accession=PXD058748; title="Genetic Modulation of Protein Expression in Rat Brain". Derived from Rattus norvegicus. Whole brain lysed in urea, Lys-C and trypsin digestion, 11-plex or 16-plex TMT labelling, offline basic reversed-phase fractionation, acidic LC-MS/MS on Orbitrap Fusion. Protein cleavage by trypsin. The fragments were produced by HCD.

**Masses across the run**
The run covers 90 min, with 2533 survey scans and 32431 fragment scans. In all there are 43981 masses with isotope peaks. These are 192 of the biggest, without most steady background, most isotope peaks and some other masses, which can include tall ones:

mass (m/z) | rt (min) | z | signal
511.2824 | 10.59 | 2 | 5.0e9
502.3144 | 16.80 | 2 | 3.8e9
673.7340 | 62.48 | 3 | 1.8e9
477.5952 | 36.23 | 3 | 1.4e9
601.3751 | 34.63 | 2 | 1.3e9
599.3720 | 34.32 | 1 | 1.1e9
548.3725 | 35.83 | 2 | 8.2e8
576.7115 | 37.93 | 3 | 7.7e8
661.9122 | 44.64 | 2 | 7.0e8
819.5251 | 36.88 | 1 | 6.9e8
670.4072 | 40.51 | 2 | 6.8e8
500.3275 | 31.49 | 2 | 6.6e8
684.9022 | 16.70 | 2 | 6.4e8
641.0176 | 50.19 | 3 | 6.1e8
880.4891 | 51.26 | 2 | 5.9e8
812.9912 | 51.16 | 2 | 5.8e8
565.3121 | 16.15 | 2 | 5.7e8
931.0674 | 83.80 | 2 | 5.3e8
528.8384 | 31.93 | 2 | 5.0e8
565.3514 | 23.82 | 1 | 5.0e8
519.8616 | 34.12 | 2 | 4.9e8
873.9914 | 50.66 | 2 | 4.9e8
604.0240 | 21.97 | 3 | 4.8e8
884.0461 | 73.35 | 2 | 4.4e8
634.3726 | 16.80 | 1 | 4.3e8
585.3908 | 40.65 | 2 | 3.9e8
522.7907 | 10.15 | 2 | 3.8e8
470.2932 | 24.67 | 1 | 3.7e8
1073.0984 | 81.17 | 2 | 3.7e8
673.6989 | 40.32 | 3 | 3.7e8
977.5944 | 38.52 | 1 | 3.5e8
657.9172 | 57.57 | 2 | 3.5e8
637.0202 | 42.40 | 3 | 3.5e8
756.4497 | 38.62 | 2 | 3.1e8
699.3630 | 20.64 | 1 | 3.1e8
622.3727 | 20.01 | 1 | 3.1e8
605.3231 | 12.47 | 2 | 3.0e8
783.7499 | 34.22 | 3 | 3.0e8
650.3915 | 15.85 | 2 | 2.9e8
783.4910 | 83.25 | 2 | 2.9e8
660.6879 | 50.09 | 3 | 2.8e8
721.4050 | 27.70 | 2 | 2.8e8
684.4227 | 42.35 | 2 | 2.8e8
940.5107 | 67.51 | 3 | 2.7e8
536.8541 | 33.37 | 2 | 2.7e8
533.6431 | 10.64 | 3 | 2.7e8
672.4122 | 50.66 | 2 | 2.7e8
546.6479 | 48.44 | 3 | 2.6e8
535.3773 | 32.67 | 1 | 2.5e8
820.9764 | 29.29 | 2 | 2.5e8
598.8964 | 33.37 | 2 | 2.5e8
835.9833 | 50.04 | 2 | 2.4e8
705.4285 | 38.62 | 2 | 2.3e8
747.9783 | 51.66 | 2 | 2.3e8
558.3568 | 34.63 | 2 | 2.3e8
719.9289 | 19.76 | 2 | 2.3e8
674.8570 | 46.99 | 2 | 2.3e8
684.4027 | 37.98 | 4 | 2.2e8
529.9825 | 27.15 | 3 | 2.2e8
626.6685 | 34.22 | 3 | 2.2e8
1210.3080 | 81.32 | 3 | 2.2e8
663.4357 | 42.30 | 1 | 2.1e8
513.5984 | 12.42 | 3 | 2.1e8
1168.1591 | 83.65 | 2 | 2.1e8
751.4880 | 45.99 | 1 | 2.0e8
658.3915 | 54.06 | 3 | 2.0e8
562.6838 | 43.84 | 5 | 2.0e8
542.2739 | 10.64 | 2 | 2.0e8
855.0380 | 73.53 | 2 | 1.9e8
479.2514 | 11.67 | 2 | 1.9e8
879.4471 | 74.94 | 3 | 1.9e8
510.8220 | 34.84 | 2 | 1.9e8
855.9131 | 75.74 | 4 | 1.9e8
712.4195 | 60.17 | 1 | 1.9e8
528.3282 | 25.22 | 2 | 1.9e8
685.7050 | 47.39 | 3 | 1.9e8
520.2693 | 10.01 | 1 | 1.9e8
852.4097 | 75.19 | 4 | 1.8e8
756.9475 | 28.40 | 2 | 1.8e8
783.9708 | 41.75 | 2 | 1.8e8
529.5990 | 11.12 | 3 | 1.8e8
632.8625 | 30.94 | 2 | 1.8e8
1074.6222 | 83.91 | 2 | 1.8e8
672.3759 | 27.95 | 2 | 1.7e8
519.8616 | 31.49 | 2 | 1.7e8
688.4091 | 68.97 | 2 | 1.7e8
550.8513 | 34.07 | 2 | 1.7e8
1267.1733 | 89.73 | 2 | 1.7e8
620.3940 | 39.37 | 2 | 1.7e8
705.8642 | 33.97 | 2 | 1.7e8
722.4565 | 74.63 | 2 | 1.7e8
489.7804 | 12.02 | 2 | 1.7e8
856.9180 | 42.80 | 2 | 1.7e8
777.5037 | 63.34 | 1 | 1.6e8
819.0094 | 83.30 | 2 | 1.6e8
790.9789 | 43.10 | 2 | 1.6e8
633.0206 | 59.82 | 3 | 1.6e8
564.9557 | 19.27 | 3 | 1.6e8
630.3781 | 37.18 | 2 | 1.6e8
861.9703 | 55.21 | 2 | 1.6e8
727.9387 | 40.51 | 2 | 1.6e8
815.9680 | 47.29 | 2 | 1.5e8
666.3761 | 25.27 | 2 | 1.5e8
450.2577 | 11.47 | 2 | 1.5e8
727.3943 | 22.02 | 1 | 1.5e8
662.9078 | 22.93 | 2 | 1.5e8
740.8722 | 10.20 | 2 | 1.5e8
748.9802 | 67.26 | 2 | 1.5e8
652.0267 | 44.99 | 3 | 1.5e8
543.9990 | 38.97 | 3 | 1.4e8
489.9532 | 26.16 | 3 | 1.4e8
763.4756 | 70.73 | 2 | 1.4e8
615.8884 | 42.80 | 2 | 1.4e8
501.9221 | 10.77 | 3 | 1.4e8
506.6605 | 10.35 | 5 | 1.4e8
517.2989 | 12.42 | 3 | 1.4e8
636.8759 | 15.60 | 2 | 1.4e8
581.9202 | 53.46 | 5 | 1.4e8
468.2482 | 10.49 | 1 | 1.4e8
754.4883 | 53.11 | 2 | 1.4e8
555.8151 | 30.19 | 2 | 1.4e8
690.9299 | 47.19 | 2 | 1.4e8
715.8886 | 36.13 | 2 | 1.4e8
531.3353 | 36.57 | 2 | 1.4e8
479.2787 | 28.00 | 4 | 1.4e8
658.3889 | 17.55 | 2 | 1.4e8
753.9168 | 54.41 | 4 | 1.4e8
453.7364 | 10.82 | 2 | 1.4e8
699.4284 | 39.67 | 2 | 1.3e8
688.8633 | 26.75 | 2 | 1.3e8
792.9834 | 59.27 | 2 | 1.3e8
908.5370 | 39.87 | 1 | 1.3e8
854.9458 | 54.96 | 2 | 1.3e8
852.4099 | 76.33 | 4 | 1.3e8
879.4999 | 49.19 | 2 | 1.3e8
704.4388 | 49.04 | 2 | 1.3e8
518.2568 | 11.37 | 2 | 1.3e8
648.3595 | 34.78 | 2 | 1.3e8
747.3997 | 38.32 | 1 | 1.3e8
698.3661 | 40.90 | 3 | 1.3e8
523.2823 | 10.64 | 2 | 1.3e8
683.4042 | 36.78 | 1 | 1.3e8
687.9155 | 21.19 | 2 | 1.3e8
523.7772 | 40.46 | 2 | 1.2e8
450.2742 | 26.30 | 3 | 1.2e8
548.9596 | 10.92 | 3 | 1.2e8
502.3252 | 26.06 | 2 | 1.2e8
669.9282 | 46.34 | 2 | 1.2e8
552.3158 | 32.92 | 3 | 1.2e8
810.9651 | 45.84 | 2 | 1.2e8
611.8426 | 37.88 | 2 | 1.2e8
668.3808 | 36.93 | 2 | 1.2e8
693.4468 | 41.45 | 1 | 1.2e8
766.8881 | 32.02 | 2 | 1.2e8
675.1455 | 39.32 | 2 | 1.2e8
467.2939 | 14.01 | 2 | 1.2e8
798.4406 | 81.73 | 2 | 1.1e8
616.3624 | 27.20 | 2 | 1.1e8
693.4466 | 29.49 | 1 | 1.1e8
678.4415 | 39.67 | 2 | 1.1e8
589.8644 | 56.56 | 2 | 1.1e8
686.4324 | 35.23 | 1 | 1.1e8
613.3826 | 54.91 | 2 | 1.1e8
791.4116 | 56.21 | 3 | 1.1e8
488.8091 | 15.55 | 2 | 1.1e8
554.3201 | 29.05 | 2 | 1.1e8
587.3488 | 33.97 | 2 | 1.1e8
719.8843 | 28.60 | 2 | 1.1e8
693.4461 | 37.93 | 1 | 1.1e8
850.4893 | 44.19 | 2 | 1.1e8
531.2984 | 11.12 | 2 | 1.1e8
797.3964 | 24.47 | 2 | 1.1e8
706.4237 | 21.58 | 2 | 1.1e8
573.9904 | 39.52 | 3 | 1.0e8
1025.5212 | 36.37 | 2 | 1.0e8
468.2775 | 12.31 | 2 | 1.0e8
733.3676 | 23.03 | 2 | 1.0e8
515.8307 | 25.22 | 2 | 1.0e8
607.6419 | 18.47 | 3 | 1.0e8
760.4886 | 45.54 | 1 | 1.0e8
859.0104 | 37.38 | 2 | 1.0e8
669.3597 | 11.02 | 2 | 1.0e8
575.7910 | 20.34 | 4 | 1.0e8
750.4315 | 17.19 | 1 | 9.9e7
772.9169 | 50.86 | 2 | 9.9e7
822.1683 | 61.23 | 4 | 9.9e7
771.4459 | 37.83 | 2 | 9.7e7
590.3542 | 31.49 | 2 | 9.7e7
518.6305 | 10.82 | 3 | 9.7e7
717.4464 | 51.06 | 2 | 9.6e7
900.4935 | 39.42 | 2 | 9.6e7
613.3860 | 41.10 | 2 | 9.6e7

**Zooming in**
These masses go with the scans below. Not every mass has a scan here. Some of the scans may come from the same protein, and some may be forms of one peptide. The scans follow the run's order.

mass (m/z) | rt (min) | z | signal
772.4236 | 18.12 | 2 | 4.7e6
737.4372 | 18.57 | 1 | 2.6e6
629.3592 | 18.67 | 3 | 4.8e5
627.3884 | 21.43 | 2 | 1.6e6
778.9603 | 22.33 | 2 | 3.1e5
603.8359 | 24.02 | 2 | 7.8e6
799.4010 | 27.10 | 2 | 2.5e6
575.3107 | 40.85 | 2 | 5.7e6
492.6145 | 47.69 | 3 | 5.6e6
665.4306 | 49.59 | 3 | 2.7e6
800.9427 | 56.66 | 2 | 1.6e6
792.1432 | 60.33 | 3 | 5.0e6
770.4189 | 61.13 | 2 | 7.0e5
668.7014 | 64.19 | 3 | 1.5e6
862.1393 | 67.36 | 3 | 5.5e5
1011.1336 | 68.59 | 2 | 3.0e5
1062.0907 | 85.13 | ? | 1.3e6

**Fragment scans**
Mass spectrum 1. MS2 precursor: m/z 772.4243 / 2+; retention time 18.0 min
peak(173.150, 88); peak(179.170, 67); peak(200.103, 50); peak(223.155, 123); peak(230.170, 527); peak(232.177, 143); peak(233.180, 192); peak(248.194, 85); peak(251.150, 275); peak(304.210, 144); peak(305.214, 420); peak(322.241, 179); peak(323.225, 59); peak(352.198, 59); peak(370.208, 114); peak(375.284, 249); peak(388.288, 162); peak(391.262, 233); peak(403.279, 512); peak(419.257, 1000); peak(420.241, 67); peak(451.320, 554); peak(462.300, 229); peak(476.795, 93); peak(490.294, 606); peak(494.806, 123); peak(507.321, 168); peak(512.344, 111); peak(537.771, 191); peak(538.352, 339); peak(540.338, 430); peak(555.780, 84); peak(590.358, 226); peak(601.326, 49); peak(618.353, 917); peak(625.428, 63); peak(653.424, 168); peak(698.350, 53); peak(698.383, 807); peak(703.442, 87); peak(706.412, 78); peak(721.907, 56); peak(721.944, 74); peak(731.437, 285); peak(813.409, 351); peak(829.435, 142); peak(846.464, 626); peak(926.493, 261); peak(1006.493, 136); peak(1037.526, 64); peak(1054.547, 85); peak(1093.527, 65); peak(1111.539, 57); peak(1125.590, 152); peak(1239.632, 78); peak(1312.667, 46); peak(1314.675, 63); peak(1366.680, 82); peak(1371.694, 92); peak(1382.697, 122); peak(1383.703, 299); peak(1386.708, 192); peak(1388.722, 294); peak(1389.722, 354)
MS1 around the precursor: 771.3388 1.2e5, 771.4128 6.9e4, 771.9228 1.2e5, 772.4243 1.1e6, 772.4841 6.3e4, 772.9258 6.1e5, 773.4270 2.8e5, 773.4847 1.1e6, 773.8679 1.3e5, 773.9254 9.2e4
Peak identities: 451.32 = y1+ | 538.35 = y2+ | 698.38 = y3+ | 813.41 = y4+ | 926.49 = y5+ | 1054.55 = y6+ | 1125.59 = y7+ | 419.26 = b1+ | 490.29 = b2+ | 618.35 = b3+ | 731.44 = b4+ | 846.46 = b5+ | 1006.49 = b6+ | 1093.53 = b7+ | 1037.53 = y6-NH3+ | 601.33 = b3-NH3+ | 829.44 = b5-NH3+ | 391.26 = a1+ | 462.30 = a2+ | 590.36 = a3+ | 703.44 = a4+ | 200.10 = int(AQ) | 305.21 = tag ion
Sequences that fit:
1. [+304.2071]-NAQLDC[+57.0215]SK[+304.2071] - 0.99
Protein: Methionine adenosyltransferase 2 subunit beta (Mat2b, Q5U2R0)

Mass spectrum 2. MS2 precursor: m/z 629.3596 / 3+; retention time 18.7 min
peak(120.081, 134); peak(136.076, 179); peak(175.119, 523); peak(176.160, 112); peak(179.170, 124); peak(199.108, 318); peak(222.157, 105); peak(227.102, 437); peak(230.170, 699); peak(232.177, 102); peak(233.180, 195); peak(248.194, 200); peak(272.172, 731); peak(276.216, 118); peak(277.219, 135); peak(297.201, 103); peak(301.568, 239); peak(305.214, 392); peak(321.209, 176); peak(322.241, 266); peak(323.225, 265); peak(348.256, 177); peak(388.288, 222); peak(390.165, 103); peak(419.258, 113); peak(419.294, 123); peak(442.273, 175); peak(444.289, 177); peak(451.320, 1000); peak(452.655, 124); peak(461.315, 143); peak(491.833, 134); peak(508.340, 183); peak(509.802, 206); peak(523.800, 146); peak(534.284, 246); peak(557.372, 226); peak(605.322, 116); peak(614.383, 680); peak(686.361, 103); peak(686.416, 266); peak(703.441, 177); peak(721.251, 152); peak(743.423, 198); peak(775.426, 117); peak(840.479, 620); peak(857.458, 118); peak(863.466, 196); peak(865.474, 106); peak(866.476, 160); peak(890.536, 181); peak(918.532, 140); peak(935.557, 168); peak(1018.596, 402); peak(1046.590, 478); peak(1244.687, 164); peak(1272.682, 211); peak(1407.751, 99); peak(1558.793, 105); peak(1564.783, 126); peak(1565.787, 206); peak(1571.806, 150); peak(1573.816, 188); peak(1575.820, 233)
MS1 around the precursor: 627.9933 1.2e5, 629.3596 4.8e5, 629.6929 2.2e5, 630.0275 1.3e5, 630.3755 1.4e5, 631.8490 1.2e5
Peak identities: 451.32 = y1+ | 614.38 = y2+ | 743.42 = y3+ | 840.48 = y4+ | 461.32 = b1+ | 703.44 = b3+ | 918.53 = b5+ | 1046.59 = b6+ | 523.80 = b6++ | 1272.68 = b8+ | 1407.75 = y9-H2O+ | 557.37 = b2-NH3+ | 686.42 = b3-NH3+ | 890.54 = a5+ | 1018.60 = a6+ | 1244.69 = a8+ | 390.17 = int(PEY) | 136.08 = Y immonium | 305.21 = tag ion
Sequences that fit:
1. [+304.2071]-RLEQSQPEYK[+304.2071] - 0.99
Protein: Similar to paraneoplastic antigen (Predicted) (Cdr2l, A6HKM0)

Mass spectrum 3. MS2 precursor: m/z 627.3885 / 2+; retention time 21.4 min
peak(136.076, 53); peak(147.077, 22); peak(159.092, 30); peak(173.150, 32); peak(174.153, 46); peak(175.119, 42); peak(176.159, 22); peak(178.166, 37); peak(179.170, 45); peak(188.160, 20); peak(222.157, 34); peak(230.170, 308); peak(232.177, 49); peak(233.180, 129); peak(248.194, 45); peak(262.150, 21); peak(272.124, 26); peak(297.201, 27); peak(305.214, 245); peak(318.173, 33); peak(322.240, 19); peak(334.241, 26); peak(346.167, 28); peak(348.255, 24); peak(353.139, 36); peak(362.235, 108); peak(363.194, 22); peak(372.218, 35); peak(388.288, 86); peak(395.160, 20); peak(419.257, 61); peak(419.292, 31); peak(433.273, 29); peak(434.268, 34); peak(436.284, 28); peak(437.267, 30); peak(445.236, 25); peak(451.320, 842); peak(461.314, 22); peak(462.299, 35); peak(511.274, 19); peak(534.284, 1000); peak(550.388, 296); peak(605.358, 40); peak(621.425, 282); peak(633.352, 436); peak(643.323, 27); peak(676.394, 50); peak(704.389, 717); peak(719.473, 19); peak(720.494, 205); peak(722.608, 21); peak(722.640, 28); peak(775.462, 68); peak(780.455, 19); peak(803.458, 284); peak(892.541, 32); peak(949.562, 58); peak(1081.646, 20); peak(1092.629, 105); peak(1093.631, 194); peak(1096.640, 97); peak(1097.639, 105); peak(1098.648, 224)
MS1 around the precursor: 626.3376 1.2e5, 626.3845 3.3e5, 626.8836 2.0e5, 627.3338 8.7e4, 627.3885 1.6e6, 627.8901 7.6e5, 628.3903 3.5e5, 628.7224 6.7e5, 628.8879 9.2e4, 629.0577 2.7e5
Peak identities: 451.32 = y1+ | 550.39 = y2+ | 621.43 = y3+ | 720.49 = y4+ | 892.54 = y6+ | 362.24 = b1+ | 419.26 = b2+ | 534.28 = b3+ | 633.35 = b4+ | 704.39 = b5+ | 803.46 = b6+ | 334.24 = a1+ | 605.36 = a4+ | 676.39 = a5+ | 775.46 = a6+ | 272.12 = int(GDV) | 305.21 = tag ion
Sequences that fit:
1. [+304.2071]-GGDVAVK[+304.2071] - 0.99
Protein: Activin receptor type-1B (Acvr1b, P80202)

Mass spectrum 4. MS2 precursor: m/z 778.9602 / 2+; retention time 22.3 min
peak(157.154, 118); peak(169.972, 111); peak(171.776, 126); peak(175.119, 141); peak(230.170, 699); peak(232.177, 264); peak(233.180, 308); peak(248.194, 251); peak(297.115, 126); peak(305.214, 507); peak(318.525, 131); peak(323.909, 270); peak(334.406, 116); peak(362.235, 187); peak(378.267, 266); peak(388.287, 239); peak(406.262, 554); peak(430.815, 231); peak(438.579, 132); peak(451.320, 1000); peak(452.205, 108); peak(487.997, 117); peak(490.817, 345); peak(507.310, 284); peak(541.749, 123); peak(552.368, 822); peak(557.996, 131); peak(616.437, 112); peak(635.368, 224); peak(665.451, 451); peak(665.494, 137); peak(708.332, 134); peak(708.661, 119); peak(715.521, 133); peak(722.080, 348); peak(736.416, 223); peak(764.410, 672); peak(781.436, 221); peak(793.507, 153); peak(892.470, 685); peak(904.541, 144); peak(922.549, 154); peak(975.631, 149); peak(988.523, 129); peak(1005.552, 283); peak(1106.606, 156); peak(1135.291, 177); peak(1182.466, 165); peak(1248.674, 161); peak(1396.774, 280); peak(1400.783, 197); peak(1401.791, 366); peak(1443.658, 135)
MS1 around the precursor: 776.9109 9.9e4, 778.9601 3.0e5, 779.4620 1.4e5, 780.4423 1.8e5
Peak identities: 451.32 = y1+ | 552.37 = y2+ | 665.45 = y3+ | 793.51 = y4+ | 922.55 = y5+ | 406.26 = b1+ | 507.31 = b2+ | 635.37 = b3+ | 764.41 = b4+ | 892.47 = b5+ | 1005.55 = b6+ | 1106.61 = b7+ | 904.54 = y5-H2O+ | 988.52 = b6-NH3+ | 378.27 = a1+ | 736.42 = a4+ | 305.21 = tag ion
Sequences that fit:
1. [+304.2071]-TTQEQLTK[+304.2071] - 0.99
Protein: Ribosome-binding protein 1 (Rrbp1, F1M853)

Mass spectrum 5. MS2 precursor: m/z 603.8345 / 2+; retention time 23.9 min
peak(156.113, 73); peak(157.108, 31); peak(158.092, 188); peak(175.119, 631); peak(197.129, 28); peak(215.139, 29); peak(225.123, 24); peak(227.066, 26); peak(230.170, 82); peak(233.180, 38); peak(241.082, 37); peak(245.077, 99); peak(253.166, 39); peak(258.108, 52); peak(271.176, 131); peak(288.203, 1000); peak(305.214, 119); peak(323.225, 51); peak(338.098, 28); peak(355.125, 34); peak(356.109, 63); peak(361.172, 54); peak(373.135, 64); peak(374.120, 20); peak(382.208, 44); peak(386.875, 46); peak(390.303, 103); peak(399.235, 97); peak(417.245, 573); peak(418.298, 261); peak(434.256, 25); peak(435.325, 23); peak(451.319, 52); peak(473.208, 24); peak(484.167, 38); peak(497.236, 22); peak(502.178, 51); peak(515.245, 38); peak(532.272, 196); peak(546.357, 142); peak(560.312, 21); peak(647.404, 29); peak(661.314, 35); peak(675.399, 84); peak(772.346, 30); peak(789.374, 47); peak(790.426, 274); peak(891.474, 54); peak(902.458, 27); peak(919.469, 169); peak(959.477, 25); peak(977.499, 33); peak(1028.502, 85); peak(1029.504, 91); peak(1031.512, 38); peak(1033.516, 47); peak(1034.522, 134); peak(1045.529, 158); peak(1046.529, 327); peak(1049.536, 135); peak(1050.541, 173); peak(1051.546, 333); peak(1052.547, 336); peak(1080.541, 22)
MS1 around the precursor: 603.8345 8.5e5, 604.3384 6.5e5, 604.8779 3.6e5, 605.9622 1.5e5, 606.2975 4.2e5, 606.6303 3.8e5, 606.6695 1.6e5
Peak identities: 175.12 = y1+ | 288.20 = y2+ | 417.25 = y3+ | 532.27 = y4+ | 661.31 = y5+ | 789.37 = y6+ | 418.30 = b1+ | 546.36 = b2+ | 675.40 = b3+ | 790.43 = b4+ | 919.47 = b5+ | 157.11 = y1-H2O+ | 158.09 = y1-NH3+ | 271.18 = y2-NH3+ | 399.24 = y3-H2O+ | 515.25 = y4-NH3+ | 772.35 = y6-NH3+ | 390.30 = a1+ | 647.40 = a3+ | 891.47 = a5+ | 227.07 = int(ED-H2O) | 245.08 = int(ED) | 258.11 = int(QE) | 355.13 = int(QED-H2O) | 356.11 = int(EDE-H2O) | 373.14 = int(QED) | 374.12 = int(EDE) | 502.18 = int(QEDE) | 305.21 = tag ion
Sequences that fit:
1. [+304.2071]-LQEDEIR - 0.50
2. [+304.2071]-LQEDELR - 0.50
The I/L forms fit the peaks equally well.
Protein: ADP-ribosylation factor 5 (Arf5, P84083) (or a close relative)

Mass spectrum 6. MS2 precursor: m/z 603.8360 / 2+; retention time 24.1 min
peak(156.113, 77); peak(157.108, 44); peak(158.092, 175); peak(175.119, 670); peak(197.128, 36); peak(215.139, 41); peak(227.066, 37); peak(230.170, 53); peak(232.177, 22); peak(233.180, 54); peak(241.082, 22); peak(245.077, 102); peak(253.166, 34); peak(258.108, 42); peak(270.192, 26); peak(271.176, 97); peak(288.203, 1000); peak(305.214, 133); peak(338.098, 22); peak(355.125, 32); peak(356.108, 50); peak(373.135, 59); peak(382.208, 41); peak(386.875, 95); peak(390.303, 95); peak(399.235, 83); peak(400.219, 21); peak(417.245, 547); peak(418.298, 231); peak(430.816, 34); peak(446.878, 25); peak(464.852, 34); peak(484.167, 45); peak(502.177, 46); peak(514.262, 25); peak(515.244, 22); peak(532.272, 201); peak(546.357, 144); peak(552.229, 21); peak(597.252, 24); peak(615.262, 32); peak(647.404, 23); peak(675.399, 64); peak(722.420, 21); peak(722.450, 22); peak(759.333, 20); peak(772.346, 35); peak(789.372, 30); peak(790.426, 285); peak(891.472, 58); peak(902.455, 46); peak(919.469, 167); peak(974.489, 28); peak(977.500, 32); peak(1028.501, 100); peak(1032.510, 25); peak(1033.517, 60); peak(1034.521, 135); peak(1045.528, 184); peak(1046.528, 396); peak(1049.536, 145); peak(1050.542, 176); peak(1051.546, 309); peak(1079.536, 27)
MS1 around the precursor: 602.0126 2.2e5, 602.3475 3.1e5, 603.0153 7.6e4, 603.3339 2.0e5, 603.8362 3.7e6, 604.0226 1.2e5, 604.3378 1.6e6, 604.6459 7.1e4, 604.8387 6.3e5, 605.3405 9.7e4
Peak identities: 175.12 = y1+ | 288.20 = y2+ | 417.25 = y3+ | 532.27 = y4+ | 789.37 = y6+ | 418.30 = b1+ | 546.36 = b2+ | 675.40 = b3+ | 790.43 = b4+ | 919.47 = b5+ | 157.11 = y1-H2O+ | 158.09 = y1-NH3+ | 270.19 = y2-H2O+ | 271.18 = y2-NH3+ | 399.24 = y3-H2O+ | 400.22 = y3-NH3+ | 514.26 = y4-H2O+ | 515.24 = y4-NH3+ | 772.35 = y6-NH3+ | 390.30 = a1+ | 647.40 = a3+ | 891.47 = a5+ | 227.07 = int(ED-H2O) | 245.08 = int(ED) | 258.11 = int(QE) | 355.13 = int(QED-H2O) | 373.14 = int(QED) | 502.18 = int(QEDE) | 305.21 = tag ion
Sequences that fit:
1. [+304.2071]-LQEDEIR - 0.50
2. [+304.2071]-LQEDELR - 0.50
The I/L forms fit the peaks equally well.
Protein: ADP-ribosylation factor 5 (Arf5, P84083) (or a close relative)

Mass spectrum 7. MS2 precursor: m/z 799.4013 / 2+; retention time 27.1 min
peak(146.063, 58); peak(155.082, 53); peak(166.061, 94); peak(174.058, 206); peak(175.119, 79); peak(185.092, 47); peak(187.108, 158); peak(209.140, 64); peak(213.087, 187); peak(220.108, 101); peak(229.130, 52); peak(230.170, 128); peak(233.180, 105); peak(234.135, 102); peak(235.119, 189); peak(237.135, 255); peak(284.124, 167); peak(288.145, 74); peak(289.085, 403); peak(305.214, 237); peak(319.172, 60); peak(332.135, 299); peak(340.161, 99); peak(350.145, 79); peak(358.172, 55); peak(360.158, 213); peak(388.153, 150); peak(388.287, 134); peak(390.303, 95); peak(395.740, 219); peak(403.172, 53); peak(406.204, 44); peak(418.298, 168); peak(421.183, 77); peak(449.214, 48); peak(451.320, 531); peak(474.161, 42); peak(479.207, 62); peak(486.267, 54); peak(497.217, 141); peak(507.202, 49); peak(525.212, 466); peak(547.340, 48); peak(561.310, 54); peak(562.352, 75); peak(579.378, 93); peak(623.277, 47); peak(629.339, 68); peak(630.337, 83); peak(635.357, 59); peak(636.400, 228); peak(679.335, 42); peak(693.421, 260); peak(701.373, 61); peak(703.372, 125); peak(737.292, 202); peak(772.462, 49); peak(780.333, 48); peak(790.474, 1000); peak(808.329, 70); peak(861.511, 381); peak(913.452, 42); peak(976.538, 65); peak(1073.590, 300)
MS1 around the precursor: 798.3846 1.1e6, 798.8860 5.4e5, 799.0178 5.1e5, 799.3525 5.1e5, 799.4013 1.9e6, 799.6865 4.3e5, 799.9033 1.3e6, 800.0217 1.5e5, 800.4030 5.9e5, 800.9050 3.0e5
Peak identities: 451.32 = y1+ | 579.38 = y2+ | 636.40 = y3+ | 693.42 = y4+ | 790.47 = y5+ | 861.51 = y6+ | 976.54 = y7+ | 1073.59 = y8+ | 174.06 = b1+ | 289.09 = b2+ | 388.15 = b3+ | 525.21 = b4+ | 737.29 = b6+ | 808.33 = b7+ | 562.35 = y2-NH3+ | 507.20 = b4-H2O+ | 146.06 = a1+ | 360.16 = a3+ | 497.22 = a4+ | 780.33 = a7+ | 155.08 = int(PG) | 185.09 = int(PD-CO) | 209.14 = int(VH-CO) | 213.09 = int(PD) | 235.12 = int(HP) | 237.14 = int(VH) | 284.12 = int(PDA) | 340.16 = int(PGGQ) | 350.15 = int(HPD) | 421.18 = int(HPDA) | 449.21 = int(DVHP) | 305.21 = tag ion
Sequences that fit:
1. [+42.0106]-MDVHPDAPGGQK[+304.2071] - 0.99
Protein: Protein kinase inhibitor beta, cAMP dependent, catalytic, isoform CRA_a (Pkib, F6Q5H6)

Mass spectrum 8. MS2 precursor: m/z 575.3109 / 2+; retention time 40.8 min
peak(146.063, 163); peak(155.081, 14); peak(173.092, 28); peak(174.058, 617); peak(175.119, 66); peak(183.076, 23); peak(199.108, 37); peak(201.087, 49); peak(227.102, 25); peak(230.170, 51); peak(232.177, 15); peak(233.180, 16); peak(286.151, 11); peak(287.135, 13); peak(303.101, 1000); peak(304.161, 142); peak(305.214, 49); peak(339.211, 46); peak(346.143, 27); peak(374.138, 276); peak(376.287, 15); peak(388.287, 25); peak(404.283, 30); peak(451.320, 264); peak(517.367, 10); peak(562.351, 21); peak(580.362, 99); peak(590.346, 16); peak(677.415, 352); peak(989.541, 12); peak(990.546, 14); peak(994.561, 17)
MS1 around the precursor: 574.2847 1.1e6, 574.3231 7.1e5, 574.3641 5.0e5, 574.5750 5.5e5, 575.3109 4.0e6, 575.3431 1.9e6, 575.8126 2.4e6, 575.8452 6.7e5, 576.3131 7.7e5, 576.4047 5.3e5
Peak identities: 451.32 = y1+ | 580.36 = y2+ | 677.42 = y3+ | 174.06 = b1+ | 303.10 = b2+ | 374.14 = b3+ | 562.35 = y2-H2O+ | 146.06 = a1+ | 346.14 = a3+ | 173.09 = int(EA-CO) | 183.08 = int(EA-H2O) | 199.11 = int(PE-CO) | 201.09 = int(EA) | 227.10 = int(PE) | 305.21 = tag ion
Sequences that fit:
1. [+42.0106]-MEAVPEK[+304.2071] - 0.80
Protein: Large ribosomal subunit protein uL30 (Rpl7, P05426), if the peptide is right

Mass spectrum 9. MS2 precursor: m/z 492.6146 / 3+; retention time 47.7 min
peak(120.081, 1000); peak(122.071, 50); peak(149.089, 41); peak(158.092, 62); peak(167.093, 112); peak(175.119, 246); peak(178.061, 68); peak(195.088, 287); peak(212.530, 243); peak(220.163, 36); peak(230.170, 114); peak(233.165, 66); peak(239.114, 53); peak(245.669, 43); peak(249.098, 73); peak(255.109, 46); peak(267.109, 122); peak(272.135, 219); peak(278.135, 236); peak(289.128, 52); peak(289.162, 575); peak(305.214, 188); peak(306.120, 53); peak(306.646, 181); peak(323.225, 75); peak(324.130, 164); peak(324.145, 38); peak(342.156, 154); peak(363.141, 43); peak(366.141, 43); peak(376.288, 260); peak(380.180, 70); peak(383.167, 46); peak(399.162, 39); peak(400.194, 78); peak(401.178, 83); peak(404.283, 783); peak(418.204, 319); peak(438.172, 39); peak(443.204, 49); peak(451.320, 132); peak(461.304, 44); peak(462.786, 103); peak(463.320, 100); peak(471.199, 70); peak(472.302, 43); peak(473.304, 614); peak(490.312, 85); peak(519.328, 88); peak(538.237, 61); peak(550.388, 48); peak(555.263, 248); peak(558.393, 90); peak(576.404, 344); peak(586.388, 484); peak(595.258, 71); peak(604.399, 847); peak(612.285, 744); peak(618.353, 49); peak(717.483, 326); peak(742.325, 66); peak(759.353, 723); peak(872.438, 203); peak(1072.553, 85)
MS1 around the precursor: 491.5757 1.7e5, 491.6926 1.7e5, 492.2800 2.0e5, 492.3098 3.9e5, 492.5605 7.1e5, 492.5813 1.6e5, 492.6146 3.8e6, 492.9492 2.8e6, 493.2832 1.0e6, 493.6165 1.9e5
Peak identities: 175.12 = y1+ | 289.16 = y2+ | 418.20 = y3+ | 555.26 = y4+ | 278.14 = y4++ | 612.29 = y5+ | 306.65 = y5++ | 759.35 = y6+ | 380.18 = y6++ | 872.44 = y7+ | 1072.55 = y9+ | 404.28 = b1+ | 604.40 = b3+ | 717.48 = b4+ | 158.09 = y1-NH3+ | 272.14 = y2-NH3+ | 400.19 = y3-H2O+ | 401.18 = y3-NH3+ | 538.24 = y4-NH3+ | 595.26 = y5-NH3+ | 742.33 = y6-NH3+ | 473.30 = b2-H2O+ | 586.39 = b3-H2O+ | 376.29 = a1+ | 463.32 = a2+ | 576.40 = a3+ | 167.09 = int(GH-CO) | 195.09 = int(GH) | 239.11 = int(HE-CO) | 249.10 = int(HE-H2O) | 267.11 = int(HE) | 306.12 = int(GHE-H2O) | 324.13 = int(GHE) | 342.16 = int(FGH) | 438.17 = int(GHEN) | 471.20 = int(FGHE) | 120.08 = F immonium | 305.21 = tag ion
Sequences that fit:
1. [+304.2071]-VSILFGHENR - 0.99
Protein: Guanine nucleotide-binding protein subunit beta-5 (Gnb5, P62882)

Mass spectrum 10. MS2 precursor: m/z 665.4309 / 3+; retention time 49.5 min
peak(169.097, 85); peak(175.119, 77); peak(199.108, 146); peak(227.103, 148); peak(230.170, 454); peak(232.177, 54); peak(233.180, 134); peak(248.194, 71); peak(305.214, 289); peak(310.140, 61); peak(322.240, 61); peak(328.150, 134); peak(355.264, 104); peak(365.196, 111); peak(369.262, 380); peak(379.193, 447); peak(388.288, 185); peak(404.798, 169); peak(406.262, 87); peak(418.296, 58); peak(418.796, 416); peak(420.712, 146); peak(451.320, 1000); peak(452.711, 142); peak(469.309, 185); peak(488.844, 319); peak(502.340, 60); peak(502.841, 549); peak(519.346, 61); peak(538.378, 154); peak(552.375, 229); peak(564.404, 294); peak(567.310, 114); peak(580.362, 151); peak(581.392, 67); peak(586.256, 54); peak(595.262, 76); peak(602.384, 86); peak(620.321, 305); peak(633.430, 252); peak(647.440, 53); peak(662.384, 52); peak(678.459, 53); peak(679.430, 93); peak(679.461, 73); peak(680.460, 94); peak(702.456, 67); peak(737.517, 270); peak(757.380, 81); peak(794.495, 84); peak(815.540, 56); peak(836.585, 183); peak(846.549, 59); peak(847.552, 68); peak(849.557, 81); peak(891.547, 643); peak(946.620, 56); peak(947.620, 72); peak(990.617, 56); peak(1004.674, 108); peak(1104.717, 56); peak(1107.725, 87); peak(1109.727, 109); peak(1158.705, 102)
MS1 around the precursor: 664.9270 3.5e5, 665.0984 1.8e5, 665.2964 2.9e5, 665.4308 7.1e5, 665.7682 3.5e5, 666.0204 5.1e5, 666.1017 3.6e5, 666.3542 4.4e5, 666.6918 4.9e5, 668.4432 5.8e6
Peak identities: 451.32 = y1+ | 564.40 = y2+ | 794.50 = y4+ | 891.55 = y5+ | 990.62 = y6+ | 1158.71 = y8+ | 737.52 = b1+ | 369.26 = b1++ | 836.59 = b2+ | 418.80 = b2++ | 1004.67 = b4+ | 502.84 = b4++ | 552.38 = b5++ | 647.44 = y3-H2O+ | 169.10 = int(PA) | 199.11 = int(PE-CO) | 227.10 = int(PE) | 310.14 = int(PET-H2O) | 328.15 = int(PET) | 305.21 = tag ion
Sequences that fit:
1. [+304.2071]-K[+304.2071]VPAVPETLK[+304.2071] - 0.99
Protein: Large ribosomal subunit protein uL30 (Rpl7, P05426)

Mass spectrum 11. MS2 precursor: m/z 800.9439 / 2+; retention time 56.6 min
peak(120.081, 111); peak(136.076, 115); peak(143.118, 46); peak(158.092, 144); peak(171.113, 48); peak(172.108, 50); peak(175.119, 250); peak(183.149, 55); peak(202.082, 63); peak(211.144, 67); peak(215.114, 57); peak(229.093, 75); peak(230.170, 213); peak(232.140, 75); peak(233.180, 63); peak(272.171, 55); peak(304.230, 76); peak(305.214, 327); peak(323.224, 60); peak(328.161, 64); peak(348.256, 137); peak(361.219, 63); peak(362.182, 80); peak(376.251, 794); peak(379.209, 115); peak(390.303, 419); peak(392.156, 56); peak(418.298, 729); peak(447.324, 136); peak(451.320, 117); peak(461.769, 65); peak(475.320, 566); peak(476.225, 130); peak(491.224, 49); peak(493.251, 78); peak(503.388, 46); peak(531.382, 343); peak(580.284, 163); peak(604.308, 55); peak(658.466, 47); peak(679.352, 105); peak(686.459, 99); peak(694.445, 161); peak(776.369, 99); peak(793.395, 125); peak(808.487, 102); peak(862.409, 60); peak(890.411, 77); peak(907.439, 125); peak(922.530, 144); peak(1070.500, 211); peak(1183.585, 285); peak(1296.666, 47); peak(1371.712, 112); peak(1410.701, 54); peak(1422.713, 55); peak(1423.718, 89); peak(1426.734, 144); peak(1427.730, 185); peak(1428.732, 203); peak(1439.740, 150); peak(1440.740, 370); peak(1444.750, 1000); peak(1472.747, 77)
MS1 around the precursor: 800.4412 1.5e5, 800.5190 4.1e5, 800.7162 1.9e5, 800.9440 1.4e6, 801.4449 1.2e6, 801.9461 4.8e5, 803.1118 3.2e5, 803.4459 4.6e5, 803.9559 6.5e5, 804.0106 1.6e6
Peak identities: 175.12 = y1+ | 232.14 = y2+ | 379.21 = y3+ | 493.25 = y4+ | 580.28 = y5+ | 679.35 = y6+ | 793.40 = y7+ | 907.44 = y8+ | 1070.50 = y9+ | 1183.59 = y10+ | 418.30 = b1+ | 531.38 = b2+ | 694.45 = b3+ | 808.49 = b4+ | 922.53 = b5+ | 158.09 = y1-NH3+ | 215.11 = y2-NH3+ | 362.18 = y3-NH3+ | 476.23 = y4-NH3+ | 776.37 = y7-NH3+ | 890.41 = y8-NH3+ | 390.30 = a1+ | 503.39 = a2+ | 202.08 = int(SN) | 229.09 = int(NN) | 328.16 = int(NNV) | 392.16 = int(YNN) | 491.22 = int(YNNV) | 120.08 = F immonium | 136.08 = Y immonium | 305.21 = tag ion
Sequences that fit:
1. [+304.2071]-LLYNNVSNFGR - 0.99
Protein: Clathrin heavy chain 1 (Cltc, P11442)

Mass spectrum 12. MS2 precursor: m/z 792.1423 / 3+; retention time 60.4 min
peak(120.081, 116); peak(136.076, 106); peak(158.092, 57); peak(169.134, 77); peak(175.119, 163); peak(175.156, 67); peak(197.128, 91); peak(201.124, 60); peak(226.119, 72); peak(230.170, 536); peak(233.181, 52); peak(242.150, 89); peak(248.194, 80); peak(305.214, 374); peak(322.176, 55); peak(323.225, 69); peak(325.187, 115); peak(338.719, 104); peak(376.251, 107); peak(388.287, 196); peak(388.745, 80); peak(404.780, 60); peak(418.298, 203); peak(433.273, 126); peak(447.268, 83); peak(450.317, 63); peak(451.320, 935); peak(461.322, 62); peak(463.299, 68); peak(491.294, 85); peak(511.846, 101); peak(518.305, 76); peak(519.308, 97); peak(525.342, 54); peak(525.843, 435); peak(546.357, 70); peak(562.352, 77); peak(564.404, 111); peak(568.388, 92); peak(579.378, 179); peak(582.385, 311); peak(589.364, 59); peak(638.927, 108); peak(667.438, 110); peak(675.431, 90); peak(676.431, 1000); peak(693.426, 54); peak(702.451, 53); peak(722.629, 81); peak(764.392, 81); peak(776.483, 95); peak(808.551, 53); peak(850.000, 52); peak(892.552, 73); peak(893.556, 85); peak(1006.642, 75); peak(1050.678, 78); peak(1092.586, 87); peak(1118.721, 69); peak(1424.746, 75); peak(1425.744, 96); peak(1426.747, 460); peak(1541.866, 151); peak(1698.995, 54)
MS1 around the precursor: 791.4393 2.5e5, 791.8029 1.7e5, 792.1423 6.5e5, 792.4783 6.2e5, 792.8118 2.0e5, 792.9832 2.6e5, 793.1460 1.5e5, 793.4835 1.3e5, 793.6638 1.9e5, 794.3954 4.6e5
Peak identities: 451.32 = y1+ | 579.38 = y2+ | 676.43 = y3+ | 338.72 = y3++ | 376.25 = b1+ | 808.55 = b2+ | 404.78 = b2++ | 461.32 = b3++ | 1050.68 = b4+ | 525.84 = b4++ | 582.39 = b5++ | 638.93 = b6++ | 667.44 = b7++ | 1699.00 = b10+ | 850.00 = b10++ | 562.35 = y2-NH3+ | 226.12 = int(PQ) | 675.43 = int(K[+304.2071]IE) | 136.08 = Y immonium | 305.21 = tag ion
Sequences that fit:
1. [+304.2071]-AK[+304.2071]IELLGSYDPQK[+304.2071] - 0.99
Protein: Low molecular weight phosphotyrosine protein phosphatase (Acp1, P41498)

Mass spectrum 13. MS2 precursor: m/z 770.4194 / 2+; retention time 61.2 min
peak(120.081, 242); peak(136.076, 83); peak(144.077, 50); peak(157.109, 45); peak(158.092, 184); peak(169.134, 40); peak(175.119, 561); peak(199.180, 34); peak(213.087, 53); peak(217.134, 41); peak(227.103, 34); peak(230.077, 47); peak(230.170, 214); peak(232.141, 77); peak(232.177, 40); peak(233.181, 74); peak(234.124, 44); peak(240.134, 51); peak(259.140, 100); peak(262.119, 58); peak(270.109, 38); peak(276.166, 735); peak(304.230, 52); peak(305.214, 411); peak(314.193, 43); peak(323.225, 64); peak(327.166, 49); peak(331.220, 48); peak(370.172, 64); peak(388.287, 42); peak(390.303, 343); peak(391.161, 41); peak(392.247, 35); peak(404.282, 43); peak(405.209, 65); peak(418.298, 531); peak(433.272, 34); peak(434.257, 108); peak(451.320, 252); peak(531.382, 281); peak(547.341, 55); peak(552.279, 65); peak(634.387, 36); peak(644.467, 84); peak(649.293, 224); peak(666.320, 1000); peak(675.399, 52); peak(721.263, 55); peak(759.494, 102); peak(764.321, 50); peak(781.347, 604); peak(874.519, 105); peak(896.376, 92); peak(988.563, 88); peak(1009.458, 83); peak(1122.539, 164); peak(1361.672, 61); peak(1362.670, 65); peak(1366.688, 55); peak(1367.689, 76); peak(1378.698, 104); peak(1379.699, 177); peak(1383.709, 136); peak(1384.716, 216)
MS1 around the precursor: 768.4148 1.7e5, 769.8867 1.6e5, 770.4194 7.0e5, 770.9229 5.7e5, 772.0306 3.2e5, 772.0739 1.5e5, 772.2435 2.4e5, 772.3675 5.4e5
Peak identities: 175.12 = y1+ | 276.17 = y2+ | 405.21 = y3+ | 552.28 = y4+ | 666.32 = y5+ | 781.35 = y6+ | 896.38 = y7+ | 1009.46 = y8+ | 1122.54 = y9+ | 418.30 = b1+ | 531.38 = b2+ | 644.47 = b3+ | 759.49 = b4+ | 874.52 = b5+ | 988.56 = b6+ | 157.11 = y1-H2O+ | 158.09 = y1-NH3+ | 259.14 = y2-NH3+ | 649.29 = y5-NH3+ | 764.32 = y6-NH3+ | 390.30 = a1+ | 230.08 = int(DN) | 234.12 = int(NF-CO) | 262.12 = int(NF) | 391.16 = int(NFE) | 120.08 = F immonium | 305.21 = tag ion
Sequences that fit:
1. [+304.2071]-ILLDDNFETR - 0.99
Protein: Phosphatidylinositol 4-phosphate 3-kinase C2 domain-containing subunit alpha (Pik3c2a, D3ZTF6)

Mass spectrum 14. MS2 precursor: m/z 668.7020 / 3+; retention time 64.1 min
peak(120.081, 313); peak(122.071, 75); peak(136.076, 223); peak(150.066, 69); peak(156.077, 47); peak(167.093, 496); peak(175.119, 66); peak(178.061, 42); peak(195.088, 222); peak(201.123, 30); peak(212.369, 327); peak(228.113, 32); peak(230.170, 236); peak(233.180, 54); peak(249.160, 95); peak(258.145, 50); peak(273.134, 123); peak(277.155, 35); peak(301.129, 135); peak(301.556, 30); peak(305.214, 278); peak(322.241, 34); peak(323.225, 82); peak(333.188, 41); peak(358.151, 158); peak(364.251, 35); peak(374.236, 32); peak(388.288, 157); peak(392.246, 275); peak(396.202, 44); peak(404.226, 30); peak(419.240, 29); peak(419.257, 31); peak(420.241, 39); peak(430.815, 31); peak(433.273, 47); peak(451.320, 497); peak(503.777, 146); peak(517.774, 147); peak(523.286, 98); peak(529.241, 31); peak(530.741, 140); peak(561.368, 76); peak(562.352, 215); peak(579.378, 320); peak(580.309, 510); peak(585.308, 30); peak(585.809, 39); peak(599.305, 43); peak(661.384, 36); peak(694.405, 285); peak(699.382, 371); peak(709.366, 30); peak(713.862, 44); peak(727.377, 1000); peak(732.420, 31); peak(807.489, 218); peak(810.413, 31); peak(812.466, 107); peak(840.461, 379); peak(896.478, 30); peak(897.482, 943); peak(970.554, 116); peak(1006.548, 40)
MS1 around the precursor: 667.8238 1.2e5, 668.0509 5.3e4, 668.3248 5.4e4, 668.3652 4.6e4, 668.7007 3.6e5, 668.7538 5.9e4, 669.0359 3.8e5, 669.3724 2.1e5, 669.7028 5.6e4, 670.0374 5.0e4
Peak identities: 451.32 = y1+ | 579.38 = y2+ | 694.41 = y3+ | 807.49 = y4+ | 970.55 = y5+ | 392.25 = b1+ | 523.29 = b2+ | 580.31 = b3+ | 727.38 = b4+ | 840.46 = b5+ | 897.48 = b6+ | 517.77 = b7++ | 599.31 = b8++ | 561.37 = y2-H2O+ | 562.35 = y2-NH3+ | 709.37 = b4-H2O+ | 364.25 = a1+ | 699.38 = a4+ | 812.47 = a5+ | 167.09 = int(GH-CO) | 195.09 = int(GH) | 249.16 = int(YL-CO) | 273.13 = int(HY-CO) | 277.16 = int(YL) | 301.13 = int(HY) | 358.15 = int(GHY) | 529.24 = int(HYLD) | 120.08 = F immonium | 136.08 = Y immonium | 305.21 = tag ion
Sequences that fit:
1. [+304.2071]-SMGFIGHYLDQK[+304.2071] - 0.99
Protein: ATP-citrate synthase (Acly, P16638)

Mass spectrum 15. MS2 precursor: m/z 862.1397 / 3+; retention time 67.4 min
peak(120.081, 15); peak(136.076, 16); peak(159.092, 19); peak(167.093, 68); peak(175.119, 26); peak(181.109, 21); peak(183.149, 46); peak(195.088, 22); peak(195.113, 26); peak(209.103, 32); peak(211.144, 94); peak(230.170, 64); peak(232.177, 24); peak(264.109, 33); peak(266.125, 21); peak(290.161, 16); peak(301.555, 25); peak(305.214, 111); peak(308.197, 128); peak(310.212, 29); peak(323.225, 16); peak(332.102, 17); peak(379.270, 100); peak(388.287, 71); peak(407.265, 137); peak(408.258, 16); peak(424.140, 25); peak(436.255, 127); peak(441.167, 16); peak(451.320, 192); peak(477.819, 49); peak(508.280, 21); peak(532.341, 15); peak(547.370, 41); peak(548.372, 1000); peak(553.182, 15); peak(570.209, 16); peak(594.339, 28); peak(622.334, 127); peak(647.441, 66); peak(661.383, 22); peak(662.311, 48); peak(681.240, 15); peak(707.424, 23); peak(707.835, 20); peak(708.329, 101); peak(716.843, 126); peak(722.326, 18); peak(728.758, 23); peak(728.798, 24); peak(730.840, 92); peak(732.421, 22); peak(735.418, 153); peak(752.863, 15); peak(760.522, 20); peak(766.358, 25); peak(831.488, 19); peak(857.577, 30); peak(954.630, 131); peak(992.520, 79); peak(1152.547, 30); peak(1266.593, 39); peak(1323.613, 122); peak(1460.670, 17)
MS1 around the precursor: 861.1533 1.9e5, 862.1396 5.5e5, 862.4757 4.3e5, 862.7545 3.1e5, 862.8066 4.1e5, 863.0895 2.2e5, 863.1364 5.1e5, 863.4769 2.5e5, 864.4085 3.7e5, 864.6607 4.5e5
Peak identities: 451.32 = y1+ | 548.37 = y2+ | 647.44 = y3+ | 760.52 = y4+ | 857.58 = y5+ | 954.63 = y6+ | 477.82 = y6++ | 436.26 = b1+ | 622.33 = b2+ | 735.42 = b3+ | 992.52 = b5+ | 1152.55 = b6+ | 1266.59 = b7+ | 1323.61 = b8+ | 1460.67 = b9+ | 730.84 = b9++ | 766.36 = b10++ | 722.33 = b9-NH3++ | 408.26 = a1+ | 594.34 = a2+ | 707.42 = a3+ | 167.09 = int(GH-CO) | 181.11 = int(HA-CO) | 183.15 = int(PL-CO) | 195.09 = int(GH) | 195.11 = int(PP) | 209.10 = int(HA) | 211.14 = int(PL) | 266.13 = int(GHA) | 308.20 = int(PPL) | 310.21 = int(PLV) | 332.10 = int(C[+57.0215]NG) | 407.27 = int(VPPL) | 159.09 = W immonium | 305.21 = tag ion
Sequences that fit:
1. [+304.2071]-MWIQEC[+57.0215]NGHAVPPLVPK[+304.2071] - 0.99
Protein: small monomeric GTPase (Rab33a, D3ZCU8)

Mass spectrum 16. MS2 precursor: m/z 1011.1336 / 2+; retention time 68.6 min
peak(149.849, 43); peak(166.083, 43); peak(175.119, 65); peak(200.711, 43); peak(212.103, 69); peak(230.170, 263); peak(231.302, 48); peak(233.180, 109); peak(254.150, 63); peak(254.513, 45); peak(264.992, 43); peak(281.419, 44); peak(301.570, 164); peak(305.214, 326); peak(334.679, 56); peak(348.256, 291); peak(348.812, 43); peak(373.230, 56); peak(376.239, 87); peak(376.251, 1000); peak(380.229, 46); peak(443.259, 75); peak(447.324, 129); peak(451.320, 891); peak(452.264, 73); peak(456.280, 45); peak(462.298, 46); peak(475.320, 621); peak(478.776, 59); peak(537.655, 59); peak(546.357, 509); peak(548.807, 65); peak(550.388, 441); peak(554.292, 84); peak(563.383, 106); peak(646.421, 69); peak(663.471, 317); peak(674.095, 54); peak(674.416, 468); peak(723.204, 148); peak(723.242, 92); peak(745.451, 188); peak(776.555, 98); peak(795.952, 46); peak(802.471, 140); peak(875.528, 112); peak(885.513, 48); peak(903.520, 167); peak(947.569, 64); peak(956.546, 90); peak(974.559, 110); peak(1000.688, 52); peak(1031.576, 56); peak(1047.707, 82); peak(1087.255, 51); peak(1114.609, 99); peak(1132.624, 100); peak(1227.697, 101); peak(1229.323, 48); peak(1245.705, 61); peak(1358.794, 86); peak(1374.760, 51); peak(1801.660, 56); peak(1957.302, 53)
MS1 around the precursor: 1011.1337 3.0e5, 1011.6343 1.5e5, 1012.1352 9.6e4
Peak identities: 451.32 = y1+ | 550.39 = y2+ | 663.47 = y3+ | 776.56 = y4+ | 1047.71 = y7+ | 376.25 = b1+ | 475.32 = b2+ | 546.36 = b3+ | 674.42 = b4+ | 745.45 = b5+ | 802.47 = b6+ | 903.52 = b7+ | 974.56 = b8+ | 1031.58 = b9+ | 1132.62 = b10+ | 1245.71 = b11+ | 1358.79 = b12+ | 885.51 = b7-H2O+ | 956.55 = b8-H2O+ | 1114.61 = b10-H2O+ | 1227.70 = b11-H2O+ | 348.26 = a1+ | 447.32 = a2+ | 646.42 = a4+ | 875.53 = a7+ | 305.21 = tag ion
Sequences that fit:
1. [+304.2071]-AVAQAGTAGTLLIVK[+304.2071] - 0.99
Protein: Triokinase/FMN cyclase (Tkfc, Q4KLZ6)

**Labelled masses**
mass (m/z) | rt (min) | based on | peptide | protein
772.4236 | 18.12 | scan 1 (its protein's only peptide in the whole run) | [+304.2071]-NAQLDC[+57.0215]SK[+304.2071] | Mat2b (rests on one peptide)
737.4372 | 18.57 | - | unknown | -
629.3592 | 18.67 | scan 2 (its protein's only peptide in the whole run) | [+304.2071]-RLEQSQPEYK[+304.2071] | Cdr2l (rests on one peptide)
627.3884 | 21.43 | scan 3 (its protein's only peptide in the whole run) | [+304.2071]-GGDVAVK[+304.2071] | Acvr1b (rests on one peptide)
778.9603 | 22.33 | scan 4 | [+304.2071]-TTQEQLTK[+304.2071] | Rrbp1
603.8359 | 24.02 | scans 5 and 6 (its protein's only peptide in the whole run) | [+304.2071]-LQEDEIR (I or L uncertain) | Arf5 (or a close relative) (rests on one peptide)
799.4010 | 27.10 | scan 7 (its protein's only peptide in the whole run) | [+42.0106]-MDVHPDAPGGQK[+304.2071] | Pkib (rests on one peptide)
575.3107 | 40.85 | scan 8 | [+42.0106]-MEAVPEK[+304.2071] (uncertain) | Rpl7, if the peptide is right
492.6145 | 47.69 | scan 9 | [+304.2071]-VSILFGHENR | Gnb5
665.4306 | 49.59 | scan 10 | [+304.2071]-K[+304.2071]VPAVPETLK[+304.2071] | Rpl7
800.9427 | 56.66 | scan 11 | [+304.2071]-LLYNNVSNFGR | Cltc
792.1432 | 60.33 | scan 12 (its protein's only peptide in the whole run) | [+304.2071]-AK[+304.2071]IELLGSYDPQK[+304.2071] | Acp1 (rests on one peptide)
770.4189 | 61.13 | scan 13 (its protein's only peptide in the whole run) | [+304.2071]-ILLDDNFETR | Pik3c2a (rests on one peptide)
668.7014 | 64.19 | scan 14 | [+304.2071]-SMGFIGHYLDQK[+304.2071] | Acly
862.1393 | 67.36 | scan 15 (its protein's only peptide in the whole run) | [+304.2071]-MWIQEC[+57.0215]NGHAVPPLVPK[+304.2071] | Rab33a (rests on one peptide)
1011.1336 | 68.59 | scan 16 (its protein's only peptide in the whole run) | [+304.2071]-AVAQAGTAGTLLIVK[+304.2071] | Tkfc (rests on one peptide)
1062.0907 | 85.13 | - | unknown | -